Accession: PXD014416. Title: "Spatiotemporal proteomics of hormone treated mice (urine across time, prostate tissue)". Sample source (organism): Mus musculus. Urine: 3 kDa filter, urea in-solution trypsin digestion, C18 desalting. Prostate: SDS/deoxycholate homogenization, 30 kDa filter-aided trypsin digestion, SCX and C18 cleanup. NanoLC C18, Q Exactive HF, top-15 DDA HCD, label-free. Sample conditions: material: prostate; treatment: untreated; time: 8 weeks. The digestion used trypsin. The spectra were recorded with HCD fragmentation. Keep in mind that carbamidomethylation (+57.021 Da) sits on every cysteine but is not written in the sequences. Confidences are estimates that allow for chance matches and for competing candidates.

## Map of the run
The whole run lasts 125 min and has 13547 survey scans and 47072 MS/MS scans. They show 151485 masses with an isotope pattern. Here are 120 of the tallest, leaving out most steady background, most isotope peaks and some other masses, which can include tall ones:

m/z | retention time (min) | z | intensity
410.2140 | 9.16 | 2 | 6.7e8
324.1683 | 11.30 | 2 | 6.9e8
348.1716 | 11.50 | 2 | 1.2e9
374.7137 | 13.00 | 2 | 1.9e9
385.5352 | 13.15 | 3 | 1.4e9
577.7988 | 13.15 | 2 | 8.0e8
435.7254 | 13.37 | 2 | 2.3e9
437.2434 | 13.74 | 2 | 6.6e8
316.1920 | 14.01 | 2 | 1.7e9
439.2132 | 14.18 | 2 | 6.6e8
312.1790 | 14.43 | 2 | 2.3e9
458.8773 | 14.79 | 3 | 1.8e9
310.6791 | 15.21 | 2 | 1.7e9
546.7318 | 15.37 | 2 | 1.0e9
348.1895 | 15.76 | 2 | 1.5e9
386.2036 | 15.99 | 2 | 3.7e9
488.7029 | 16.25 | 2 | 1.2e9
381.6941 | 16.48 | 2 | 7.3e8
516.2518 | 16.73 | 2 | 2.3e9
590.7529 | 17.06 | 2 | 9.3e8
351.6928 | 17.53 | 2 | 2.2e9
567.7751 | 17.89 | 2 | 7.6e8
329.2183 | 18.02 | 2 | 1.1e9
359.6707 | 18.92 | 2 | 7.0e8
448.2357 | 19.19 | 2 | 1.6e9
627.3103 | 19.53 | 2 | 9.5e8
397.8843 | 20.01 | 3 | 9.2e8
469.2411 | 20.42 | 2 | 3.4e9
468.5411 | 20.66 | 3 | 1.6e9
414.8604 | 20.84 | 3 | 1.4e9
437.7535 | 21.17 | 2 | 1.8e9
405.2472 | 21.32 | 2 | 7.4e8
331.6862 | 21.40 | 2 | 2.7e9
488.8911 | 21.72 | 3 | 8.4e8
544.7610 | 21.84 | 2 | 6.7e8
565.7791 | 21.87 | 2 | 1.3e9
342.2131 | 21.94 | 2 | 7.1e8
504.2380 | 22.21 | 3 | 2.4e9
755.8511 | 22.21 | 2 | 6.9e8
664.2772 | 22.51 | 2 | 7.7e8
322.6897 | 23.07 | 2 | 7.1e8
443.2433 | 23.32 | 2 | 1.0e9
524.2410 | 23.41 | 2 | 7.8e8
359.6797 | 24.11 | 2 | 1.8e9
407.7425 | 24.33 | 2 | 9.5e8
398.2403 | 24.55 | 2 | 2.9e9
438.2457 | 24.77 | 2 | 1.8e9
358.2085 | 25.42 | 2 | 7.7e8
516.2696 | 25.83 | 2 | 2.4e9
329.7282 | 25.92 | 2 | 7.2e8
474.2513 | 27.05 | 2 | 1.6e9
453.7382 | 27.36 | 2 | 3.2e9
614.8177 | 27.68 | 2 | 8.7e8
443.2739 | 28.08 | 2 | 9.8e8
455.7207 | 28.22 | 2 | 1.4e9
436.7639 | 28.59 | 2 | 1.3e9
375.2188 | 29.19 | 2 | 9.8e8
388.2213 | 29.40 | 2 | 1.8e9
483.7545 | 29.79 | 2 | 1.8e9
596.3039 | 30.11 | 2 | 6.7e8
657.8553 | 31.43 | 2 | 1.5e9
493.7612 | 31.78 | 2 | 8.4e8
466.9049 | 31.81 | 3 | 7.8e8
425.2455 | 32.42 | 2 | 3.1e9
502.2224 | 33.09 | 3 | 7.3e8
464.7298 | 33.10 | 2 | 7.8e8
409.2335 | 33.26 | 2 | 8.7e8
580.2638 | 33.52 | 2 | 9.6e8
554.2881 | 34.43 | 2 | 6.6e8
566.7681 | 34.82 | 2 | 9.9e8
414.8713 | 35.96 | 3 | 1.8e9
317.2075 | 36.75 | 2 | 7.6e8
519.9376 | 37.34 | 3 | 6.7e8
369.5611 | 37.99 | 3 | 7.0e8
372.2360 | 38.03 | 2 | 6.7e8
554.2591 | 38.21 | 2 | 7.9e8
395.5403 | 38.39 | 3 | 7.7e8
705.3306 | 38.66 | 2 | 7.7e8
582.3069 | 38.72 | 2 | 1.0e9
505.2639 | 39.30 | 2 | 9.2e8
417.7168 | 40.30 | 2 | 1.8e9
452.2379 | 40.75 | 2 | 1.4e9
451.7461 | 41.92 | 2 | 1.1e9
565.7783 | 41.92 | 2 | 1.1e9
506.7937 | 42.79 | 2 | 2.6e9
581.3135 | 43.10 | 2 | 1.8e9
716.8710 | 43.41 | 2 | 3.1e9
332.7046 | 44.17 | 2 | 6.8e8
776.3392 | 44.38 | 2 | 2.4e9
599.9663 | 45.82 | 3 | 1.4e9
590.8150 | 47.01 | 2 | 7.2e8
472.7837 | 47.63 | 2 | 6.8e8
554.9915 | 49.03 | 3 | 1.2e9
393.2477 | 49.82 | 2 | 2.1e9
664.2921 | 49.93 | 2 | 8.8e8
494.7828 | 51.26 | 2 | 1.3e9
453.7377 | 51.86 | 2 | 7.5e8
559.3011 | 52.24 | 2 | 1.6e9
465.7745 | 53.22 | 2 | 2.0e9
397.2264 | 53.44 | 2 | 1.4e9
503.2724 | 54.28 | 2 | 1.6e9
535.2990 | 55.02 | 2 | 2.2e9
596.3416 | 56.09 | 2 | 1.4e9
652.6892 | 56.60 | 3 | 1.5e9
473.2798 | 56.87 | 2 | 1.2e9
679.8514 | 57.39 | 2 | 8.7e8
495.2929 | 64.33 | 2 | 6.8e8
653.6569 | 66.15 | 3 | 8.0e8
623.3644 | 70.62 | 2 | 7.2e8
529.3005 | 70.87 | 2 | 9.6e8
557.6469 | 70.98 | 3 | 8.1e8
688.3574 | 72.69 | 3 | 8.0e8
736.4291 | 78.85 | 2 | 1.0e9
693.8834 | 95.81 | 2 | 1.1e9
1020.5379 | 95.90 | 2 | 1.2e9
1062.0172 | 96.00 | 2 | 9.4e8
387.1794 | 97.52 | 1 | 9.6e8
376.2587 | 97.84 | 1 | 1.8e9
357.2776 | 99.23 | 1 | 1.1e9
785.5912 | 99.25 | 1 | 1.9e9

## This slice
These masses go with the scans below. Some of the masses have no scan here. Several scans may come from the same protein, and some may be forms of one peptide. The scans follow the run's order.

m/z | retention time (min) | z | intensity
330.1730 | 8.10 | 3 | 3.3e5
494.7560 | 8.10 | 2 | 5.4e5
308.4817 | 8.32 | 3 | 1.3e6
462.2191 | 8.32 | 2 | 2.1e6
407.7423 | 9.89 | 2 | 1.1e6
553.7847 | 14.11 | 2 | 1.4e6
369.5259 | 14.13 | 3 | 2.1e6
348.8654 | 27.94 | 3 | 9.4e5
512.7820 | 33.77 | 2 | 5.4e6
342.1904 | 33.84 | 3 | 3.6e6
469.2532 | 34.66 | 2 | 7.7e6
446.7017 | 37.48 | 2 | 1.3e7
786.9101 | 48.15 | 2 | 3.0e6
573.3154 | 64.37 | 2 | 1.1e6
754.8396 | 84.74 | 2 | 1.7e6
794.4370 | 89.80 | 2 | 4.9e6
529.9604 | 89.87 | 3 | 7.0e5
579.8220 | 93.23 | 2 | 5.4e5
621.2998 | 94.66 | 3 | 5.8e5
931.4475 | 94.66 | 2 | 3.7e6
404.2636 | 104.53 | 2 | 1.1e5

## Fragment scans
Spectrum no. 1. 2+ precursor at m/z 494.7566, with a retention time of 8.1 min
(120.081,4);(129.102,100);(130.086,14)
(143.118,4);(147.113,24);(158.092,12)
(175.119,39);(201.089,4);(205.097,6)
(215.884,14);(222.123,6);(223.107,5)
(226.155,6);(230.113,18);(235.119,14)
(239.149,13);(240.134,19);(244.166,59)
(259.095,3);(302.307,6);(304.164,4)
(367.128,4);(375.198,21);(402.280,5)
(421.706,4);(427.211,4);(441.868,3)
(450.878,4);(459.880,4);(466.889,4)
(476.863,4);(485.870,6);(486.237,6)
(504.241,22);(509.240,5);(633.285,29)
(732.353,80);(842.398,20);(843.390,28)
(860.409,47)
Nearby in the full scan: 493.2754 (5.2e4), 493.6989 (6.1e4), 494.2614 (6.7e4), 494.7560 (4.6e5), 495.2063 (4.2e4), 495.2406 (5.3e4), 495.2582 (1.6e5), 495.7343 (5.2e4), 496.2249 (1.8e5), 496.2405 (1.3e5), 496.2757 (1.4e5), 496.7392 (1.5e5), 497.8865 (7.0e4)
Sequence: KQVEEAER 0.99
Source protein: Plectin (Plec, Q9QXS1)
Ions assigned: 175.12: y1; 304.16: y2; 375.20: y3; 504.24: y4; 633.29: y5; 732.35: y6; 860.41: y7; 158.09: y1-NH3; 842.40: y7-H2O; 843.39: y7-NH3; 421.71: y7-H2O^2; 239.15: b2-H2O; 240.13: b2-NH3; 201.09: int. EA; 259.10: int. EE

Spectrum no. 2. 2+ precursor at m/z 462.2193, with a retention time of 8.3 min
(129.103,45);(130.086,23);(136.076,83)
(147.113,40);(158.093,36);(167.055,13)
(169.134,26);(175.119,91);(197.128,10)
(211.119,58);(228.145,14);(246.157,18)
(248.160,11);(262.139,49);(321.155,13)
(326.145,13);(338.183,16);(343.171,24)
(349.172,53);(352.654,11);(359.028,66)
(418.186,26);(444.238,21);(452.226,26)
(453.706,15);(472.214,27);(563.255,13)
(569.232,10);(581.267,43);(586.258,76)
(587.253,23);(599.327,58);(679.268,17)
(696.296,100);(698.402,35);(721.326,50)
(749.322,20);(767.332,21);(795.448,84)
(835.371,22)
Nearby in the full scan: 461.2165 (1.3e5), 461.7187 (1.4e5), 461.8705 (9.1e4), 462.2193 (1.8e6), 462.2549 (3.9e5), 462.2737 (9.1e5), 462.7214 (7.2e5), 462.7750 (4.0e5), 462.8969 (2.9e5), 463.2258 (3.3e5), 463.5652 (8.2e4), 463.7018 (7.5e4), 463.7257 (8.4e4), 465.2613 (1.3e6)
Sequence: ARDENYR 0.99
Source protein: Vitamin K epoxide reductase complex subunit 1 (Vkorc1, Q9CRC0)
Ions assigned: 175.12: y1; 338.18: y2; 452.23: y3; 581.27: y4; 696.30: y5; 228.15: b2; 343.17: b3; 472.21: b4; 586.26: b5; 749.32: b6; 158.09: y1-NH3; 321.16: y2-NH3; 563.26: y4-H2O; 679.27: y5-NH3; 835.37: y6-NH3; 418.19: y6-NH3^2; 211.12: b2-NH3; 326.15: b3-NH3; 569.23: b5-NH3; 721.33: a6; 453.71: p-NH3^2; 136.08: imm(Y)

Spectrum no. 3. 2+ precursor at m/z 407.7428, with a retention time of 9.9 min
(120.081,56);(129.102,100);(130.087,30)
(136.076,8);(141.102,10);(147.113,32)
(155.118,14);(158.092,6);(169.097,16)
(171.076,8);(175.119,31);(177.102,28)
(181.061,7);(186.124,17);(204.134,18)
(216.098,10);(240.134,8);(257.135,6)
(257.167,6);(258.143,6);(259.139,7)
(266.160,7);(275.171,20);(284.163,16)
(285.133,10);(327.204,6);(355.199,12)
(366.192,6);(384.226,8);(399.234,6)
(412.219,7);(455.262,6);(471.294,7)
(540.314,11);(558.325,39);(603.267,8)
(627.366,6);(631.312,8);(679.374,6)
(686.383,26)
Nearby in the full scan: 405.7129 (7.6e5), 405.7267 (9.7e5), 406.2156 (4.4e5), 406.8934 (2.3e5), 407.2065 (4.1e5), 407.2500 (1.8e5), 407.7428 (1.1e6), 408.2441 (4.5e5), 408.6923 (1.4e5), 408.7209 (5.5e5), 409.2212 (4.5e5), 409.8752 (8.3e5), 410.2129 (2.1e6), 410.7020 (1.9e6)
Sequence: KGAPEKGK 0.45 / KGPAEKGK 0.30
The order of two neighbouring residues is in doubt.
Ions assigned for the first candidate: 147.11: y1; 204.13: y2; 558.33: y5; 686.38: y7; 186.12: b2; 129.10: y1-H2O; 130.09: y1-NH3; 540.31: y5-H2O; 169.10: b2-NH3; 240.13: b3-NH3; 399.23: p-NH3^2; 355.20: int. PEK; 412.22: int. PEKG

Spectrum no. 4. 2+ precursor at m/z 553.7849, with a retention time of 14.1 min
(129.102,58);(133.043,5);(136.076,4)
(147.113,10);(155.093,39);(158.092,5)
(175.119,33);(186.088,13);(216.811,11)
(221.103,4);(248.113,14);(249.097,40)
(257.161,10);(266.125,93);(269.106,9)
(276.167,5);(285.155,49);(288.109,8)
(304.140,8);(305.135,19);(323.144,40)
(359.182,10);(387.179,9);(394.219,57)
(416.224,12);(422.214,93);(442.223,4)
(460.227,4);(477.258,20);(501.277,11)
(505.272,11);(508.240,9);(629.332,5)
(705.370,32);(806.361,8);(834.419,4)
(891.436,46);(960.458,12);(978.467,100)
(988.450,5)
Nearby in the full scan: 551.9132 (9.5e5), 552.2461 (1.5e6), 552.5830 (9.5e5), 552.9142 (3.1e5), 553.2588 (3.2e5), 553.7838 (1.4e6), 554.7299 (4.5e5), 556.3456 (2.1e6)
Sequence: KSGEGCVITR 0.99
Source protein: Acid ceramidase (Asah1, Q9WV54)
Ions assigned: 175.12: y1; 276.17: y2; 705.37: y6; 834.42: y7; 891.44: y8; 978.47: y9; 158.09: y1-NH3; 960.46: y9-H2O; 133.04: imm(C(cam))

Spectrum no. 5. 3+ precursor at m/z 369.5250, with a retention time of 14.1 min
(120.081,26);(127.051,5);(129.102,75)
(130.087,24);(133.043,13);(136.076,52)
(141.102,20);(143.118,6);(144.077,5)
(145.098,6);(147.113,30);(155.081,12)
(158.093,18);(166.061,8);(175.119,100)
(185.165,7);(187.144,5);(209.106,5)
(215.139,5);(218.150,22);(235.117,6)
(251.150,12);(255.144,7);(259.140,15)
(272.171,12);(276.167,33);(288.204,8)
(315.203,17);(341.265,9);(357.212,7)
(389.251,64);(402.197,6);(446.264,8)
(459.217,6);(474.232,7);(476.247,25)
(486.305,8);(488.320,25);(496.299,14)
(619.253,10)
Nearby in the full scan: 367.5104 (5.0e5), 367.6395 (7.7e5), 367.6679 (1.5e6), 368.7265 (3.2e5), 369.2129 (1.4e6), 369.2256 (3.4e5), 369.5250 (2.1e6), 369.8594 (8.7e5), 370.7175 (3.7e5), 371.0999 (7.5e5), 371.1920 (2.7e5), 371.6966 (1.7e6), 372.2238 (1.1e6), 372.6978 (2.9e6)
Sequence: KSGEGCVITR 0.99
Source protein: Acid ceramidase (Asah1, Q9WV54)
Ions assigned: 175.12: y1; 276.17: y2; 389.25: y3; 488.32: y4; 402.20: b4; 459.22: b5; 619.25: b6; 158.09: y1-NH3; 259.14: y2-NH3; 255.14: b3-H2O; 133.04: imm(C(cam))

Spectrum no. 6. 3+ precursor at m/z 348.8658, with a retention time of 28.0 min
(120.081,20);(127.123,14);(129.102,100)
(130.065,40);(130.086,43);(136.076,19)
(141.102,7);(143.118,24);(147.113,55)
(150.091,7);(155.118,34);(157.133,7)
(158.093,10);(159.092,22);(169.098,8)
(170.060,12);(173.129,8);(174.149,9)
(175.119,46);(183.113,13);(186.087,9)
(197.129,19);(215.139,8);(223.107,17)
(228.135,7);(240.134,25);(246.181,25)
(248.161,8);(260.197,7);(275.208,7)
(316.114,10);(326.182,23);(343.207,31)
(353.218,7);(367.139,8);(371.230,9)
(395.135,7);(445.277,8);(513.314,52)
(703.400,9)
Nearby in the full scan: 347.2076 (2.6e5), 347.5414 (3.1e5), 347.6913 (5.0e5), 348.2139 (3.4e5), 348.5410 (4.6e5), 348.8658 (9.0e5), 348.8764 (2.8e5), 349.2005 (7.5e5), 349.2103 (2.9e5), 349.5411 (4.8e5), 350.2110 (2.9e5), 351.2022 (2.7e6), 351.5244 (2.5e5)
Sequence: KEINQWVK 0.90
Source protein: Leukocyte elastase inhibitor A (Serpinb1a, Q9D154) (or a close relative)
Ions assigned: 147.11: y1; 246.18: y2; 371.23: b3; 129.10: y1-H2O; 130.09: y1-NH3; 240.13: b2-H2O; 353.22: b3-H2O; 159.09: imm(W)

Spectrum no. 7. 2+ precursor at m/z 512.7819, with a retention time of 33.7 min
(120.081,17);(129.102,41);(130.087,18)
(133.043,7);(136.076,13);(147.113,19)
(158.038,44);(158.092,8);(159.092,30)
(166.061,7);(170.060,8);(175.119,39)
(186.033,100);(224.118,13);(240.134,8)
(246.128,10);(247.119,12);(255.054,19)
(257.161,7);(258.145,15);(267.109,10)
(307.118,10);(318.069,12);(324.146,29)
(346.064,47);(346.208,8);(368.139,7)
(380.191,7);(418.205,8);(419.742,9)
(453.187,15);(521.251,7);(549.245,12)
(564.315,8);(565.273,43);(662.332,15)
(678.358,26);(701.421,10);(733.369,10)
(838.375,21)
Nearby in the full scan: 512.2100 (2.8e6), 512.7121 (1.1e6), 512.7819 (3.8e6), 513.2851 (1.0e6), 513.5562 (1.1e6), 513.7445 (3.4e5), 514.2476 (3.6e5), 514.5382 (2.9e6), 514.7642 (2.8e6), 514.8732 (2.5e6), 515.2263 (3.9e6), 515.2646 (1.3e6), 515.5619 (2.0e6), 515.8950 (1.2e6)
Sequence: WHELLAQK 0.99
Source protein: Acid ceramidase (Asah1, Q9WV54)
Ions assigned: 147.11: y1; 346.21: y3; 701.42: y6; 419.74: y7^2; 324.15: b2; 453.19: b3; 129.10: y1-H2O; 130.09: y1-NH3; 257.16: y2-H2O; 258.15: y2-NH3; 380.19: int. HEL; 159.09: imm(W)

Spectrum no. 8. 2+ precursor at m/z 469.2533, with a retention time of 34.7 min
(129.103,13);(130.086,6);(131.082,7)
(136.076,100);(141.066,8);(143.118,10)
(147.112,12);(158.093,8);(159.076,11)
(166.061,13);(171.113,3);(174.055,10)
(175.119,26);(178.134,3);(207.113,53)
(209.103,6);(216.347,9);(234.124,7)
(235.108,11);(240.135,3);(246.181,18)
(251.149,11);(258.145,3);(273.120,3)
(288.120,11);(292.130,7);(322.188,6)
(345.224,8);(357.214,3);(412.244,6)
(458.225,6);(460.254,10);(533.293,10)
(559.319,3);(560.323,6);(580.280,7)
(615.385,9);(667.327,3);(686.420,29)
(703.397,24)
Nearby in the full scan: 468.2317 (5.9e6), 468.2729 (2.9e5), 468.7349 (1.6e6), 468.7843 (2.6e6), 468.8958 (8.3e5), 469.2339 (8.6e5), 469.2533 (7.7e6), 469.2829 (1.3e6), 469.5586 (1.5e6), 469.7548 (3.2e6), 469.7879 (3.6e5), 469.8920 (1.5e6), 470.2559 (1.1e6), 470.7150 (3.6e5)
Sequence: AYGLSAEVK 0.98
Source protein: Calponin-1 (Cnn1, Q08091)
Ions assigned: 147.11: y1; 246.18: y2; 533.29: y5; 703.40: y7; 235.11: b2; 292.13: b3; 129.10: y1-H2O; 130.09: y1-NH3; 357.21: y3-H2O; 258.15: y5-H2O^2; 207.11: a2; 460.25: p-H2O^2; 131.08: int. SA-CO; 141.07: int. SA-H2O; 143.12: int. GL-CO; 159.08: int. SA; 171.11: int. GL; 288.12: int. SAE; 136.08: imm(Y)

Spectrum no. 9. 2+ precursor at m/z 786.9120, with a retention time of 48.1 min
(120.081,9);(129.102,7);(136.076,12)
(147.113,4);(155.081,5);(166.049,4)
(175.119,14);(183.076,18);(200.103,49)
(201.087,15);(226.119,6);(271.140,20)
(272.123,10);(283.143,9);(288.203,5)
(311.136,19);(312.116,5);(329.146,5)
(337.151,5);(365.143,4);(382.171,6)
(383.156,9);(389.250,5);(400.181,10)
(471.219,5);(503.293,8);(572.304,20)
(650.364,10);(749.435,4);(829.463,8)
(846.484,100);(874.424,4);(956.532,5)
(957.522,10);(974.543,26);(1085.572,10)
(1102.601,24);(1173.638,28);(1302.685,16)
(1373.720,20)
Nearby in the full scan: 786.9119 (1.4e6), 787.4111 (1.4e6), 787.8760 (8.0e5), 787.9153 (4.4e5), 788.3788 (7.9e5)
Sequence: AQAEAQQPVFNTLR 0.99
Source protein: Plectin (Plec, Q9QXS1)
Ions assigned: 175.12: y1; 288.20: y2; 389.25: y3; 503.29: y4; 650.36: y5; 749.44: y6; 846.48: y7; 974.54: y8; 1102.60: y9; 1173.64: y10; 1302.69: y11; 1373.72: y12; 200.10: b2; 271.14: b3; 400.18: b4; 471.22: b5; 829.46: y7-NH3; 956.53: y8-H2O; 957.52: y8-NH3; 1085.57: y9-NH3; 183.08: b2-NH3; 382.17: b4-H2O; 383.16: b4-NH3; 201.09: int. AE; 226.12: int. QP; 272.12: int. AEA; 311.14: int. QAE-H2O; 329.15: int. QAE; 120.08: imm(F)

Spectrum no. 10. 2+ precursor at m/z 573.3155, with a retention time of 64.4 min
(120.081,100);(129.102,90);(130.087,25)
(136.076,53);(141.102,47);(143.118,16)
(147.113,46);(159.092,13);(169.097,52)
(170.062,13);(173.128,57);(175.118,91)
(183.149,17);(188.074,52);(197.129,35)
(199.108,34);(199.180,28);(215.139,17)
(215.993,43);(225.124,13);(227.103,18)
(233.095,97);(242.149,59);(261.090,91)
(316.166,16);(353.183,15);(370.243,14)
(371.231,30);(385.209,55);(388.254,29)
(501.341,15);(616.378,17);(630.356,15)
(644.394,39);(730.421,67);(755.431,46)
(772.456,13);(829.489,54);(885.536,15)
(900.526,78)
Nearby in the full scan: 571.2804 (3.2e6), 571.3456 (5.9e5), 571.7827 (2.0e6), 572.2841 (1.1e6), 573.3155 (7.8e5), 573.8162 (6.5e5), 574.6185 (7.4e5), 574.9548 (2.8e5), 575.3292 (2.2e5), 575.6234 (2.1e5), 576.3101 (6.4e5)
Sequence: MEIQE[+14.0157]IQLK 0.60 / MELQE[+14.0157]IQLK 0.30
The sequence fits with Ile and with Leu.
Source protein: Tropomyosin alpha-1 chain (Tpm1, P58771) (or a close relative)
Ions assigned for the first candidate: 147.11: y1; 388.25: y3; 501.34: y4; 644.39: y5; 772.46: y6; 885.54: y7; 261.09: b2; 129.10: y1-H2O; 130.09: y1-NH3; 370.24: y3-H2O; 371.23: y3-NH3; 755.43: y6-NH3; 233.10: a2; 385.21: int. IQE[+14.0157]

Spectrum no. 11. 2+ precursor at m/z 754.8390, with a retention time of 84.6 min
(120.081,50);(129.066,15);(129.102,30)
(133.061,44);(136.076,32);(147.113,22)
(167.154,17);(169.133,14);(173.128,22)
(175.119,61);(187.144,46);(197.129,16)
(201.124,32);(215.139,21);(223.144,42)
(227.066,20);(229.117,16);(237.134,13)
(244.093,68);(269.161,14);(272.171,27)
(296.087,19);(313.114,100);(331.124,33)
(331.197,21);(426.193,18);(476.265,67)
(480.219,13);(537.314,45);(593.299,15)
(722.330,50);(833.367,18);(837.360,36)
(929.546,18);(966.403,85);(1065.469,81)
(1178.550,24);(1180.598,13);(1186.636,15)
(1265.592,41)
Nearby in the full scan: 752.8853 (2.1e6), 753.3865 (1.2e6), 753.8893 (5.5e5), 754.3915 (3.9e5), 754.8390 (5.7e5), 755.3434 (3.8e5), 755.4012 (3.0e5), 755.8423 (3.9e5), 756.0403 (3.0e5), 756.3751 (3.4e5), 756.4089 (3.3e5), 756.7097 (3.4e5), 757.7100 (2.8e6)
Sequence: DQSLVEDMDAMVR 0.99
Source protein: Putative phospholipase B-like 2 (Plbd2, Q3TCN2)
Ions assigned: 175.12: y1; 476.27: y4; 722.33: y6; 837.36: y7; 966.40: y8; 1065.47: y9; 1178.55: y10; 1265.59: y11; 244.09: b2; 331.12: b3; 227.07: b2-NH3; 313.11: b3-H2O; 173.13: int. SL-CO; 201.12: int. SL; 229.12: int. VE

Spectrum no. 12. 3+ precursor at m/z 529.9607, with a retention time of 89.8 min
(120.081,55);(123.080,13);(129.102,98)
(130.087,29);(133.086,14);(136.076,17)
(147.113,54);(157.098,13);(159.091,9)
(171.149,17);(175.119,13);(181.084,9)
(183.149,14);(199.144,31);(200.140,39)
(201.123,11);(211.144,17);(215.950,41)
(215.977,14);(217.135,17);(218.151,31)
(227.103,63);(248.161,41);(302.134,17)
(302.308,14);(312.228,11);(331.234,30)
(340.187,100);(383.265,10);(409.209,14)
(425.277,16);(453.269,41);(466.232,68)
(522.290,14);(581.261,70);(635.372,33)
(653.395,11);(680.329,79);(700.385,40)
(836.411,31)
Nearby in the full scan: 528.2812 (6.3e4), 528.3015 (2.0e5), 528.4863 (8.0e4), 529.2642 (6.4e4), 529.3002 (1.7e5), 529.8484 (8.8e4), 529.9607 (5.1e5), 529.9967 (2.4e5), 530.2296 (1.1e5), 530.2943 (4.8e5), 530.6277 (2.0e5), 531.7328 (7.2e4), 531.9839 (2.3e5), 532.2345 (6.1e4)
Sequence: IPELLSVGVVDSMTK 0.99
Source protein: Leukocyte elastase inhibitor A (Serpinb1a, Q9D154)
Ions assigned: 147.11: y1; 248.16: y2; 466.23: y4; 581.26: y5; 680.33: y6; 836.41: y8; 211.14: b2; 340.19: b3; 453.27: b4; 653.40: b6; 129.10: y1-H2O; 130.09: y1-NH3; 635.37: b6-H2O; 183.15: a2; 425.28: a4; 157.10: int. VG; 171.15: int. VV-CO; 199.14: int. VV; 201.12: int. LS; 227.10: int. PE; 302.13: int. VDS

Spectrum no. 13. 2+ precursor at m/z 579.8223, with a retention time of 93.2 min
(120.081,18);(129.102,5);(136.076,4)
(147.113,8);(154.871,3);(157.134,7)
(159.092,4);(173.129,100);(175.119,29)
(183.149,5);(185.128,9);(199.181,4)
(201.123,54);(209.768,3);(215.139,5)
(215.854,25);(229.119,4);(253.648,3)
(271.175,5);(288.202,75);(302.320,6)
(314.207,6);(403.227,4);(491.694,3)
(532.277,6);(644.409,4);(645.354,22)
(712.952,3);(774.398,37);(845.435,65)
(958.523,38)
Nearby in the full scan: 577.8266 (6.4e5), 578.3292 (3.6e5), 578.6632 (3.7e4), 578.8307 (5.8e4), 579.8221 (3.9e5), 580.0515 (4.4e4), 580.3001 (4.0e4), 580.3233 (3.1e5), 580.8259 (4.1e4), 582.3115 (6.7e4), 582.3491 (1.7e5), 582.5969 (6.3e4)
Sequence: SLLAEIEDLR 0.99
Source protein: A-kinase anchor protein 9 (Akap9, Q70FJ1)
Ions assigned: 175.12: y1; 288.20: y2; 403.23: y3; 532.28: y4; 645.35: y5; 774.40: y6; 845.44: y7; 958.52: y8; 201.12: b2; 314.21: b3; 271.18: y2-NH3; 173.13: a2; 157.13: int. LA-CO; 185.13: int. LA; 229.12: int. DL

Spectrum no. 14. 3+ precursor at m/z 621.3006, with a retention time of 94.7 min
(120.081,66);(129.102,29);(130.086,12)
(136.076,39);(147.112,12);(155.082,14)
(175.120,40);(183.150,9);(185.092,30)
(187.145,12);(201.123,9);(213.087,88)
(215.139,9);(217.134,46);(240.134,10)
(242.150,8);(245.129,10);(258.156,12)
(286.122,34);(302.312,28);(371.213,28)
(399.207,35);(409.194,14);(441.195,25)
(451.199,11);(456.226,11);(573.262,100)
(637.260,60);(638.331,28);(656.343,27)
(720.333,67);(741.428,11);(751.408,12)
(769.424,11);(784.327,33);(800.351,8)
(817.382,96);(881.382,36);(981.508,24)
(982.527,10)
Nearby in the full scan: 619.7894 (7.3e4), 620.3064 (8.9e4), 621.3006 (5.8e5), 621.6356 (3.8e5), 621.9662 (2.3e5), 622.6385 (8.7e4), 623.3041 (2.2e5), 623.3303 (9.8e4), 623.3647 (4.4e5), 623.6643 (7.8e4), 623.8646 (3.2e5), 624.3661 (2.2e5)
Sequence: LPGMIGSLPDPFGEEM[+15.9949]R 0.99
Source protein: Acid ceramidase (Asah1, Q9WV54)
Ions assigned: 175.12: y1; 451.20: y3; 637.26: y5; 784.33: y6; 881.38: y7; 441.20: y7^2; 399.21: b4; 656.34: b7; 769.42: b8; 981.51: b10; 258.16: y2-CH4SO; 573.26: y5-CH4SO; 720.33: y6-CH4SO; 409.19: y7-CH4SO^2; 817.38: y15-H2O^2; 638.33: b7-H2O; 751.41: b8-H2O; 183.15: a2; 371.21: a4; 741.43: a8; 155.08: int. PG; 185.09: int. PD-CO; 201.12: int. SL; 213.09: int. PD; 217.13: int. PF-CO; 245.13: int. PF; 286.12: int. PGM; 456.23: int. PGMIG; 120.08: imm(F)

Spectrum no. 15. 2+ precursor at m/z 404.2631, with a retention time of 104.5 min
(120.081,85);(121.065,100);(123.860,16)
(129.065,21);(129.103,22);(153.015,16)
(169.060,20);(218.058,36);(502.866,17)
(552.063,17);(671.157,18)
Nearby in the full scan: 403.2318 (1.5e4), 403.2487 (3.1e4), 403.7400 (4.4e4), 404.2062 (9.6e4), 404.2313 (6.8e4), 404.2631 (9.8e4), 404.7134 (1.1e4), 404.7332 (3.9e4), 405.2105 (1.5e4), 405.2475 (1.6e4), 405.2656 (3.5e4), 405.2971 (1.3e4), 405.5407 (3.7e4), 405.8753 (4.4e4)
Sequence: KHKAPVK 0.30
Source protein: Zinc finger protein 39 (Zfp39, Q02525), if the peptide is right
Ions assigned: 129.10: y1-H2O

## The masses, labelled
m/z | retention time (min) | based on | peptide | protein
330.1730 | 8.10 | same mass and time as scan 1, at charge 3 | KQVEEAER | Plec
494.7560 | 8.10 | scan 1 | KQVEEAER | Plec
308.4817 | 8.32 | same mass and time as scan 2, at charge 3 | ARDENYR | Vkorc1
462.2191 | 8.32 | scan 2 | ARDENYR | Vkorc1
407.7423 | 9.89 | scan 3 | KGAPEKGK (only a guess) | -
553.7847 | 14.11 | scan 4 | KSGEGCVITR | Asah1
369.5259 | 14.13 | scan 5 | KSGEGCVITR | Asah1
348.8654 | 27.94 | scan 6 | KEINQWVK | Serpinb1a (or a close relative)
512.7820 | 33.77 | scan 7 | WHELLAQK | Asah1
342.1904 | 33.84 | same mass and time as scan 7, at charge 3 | WHELLAQK | Asah1
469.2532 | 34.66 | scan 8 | AYGLSAEVK | Cnn1
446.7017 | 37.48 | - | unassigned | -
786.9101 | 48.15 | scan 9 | AQAEAQQPVFNTLR | Plec
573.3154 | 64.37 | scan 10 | MEIQE[+14.0157]IQLK (I or L uncertain) | Tpm1 (or a close relative)
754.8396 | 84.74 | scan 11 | DQSLVEDMDAMVR | Plbd2
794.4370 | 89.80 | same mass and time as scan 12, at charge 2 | IPELLSVGVVDSMTK | Serpinb1a
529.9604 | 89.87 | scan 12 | IPELLSVGVVDSMTK | Serpinb1a
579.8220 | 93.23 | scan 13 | SLLAEIEDLR | Akap9
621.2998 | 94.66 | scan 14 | LPGMIGSLPDPFGEEM[+15.9949]R | Asah1
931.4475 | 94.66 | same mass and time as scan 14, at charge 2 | LPGMIGSLPDPFGEEM[+15.9949]R | Asah1
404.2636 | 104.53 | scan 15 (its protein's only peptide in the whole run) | KHKAPVK (only a guess) | Zfp39, if the peptide is right (rests on one peptide)

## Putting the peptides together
- Scans 1 and 9: 2 peptides of Plectin (Plec, Q9QXS1). These scans cover residues 1282-1295 and 2254-2261 of its 4691 residues.
- Scans 4, 5, 7 and 14: 3 peptides of Acid ceramidase (Asah1, Q9WV54). These scans cover residues 61-68, 100-116 and 286-295 of its 394 residues.
- Scans 6 and 12: 2 peptides of Leukocyte elastase inhibitor A (Serpinb1a, Q9D154). These scans cover residues 130-137 and 144-158 of its 379 residues. 1 of the peptides could also come from a close relative.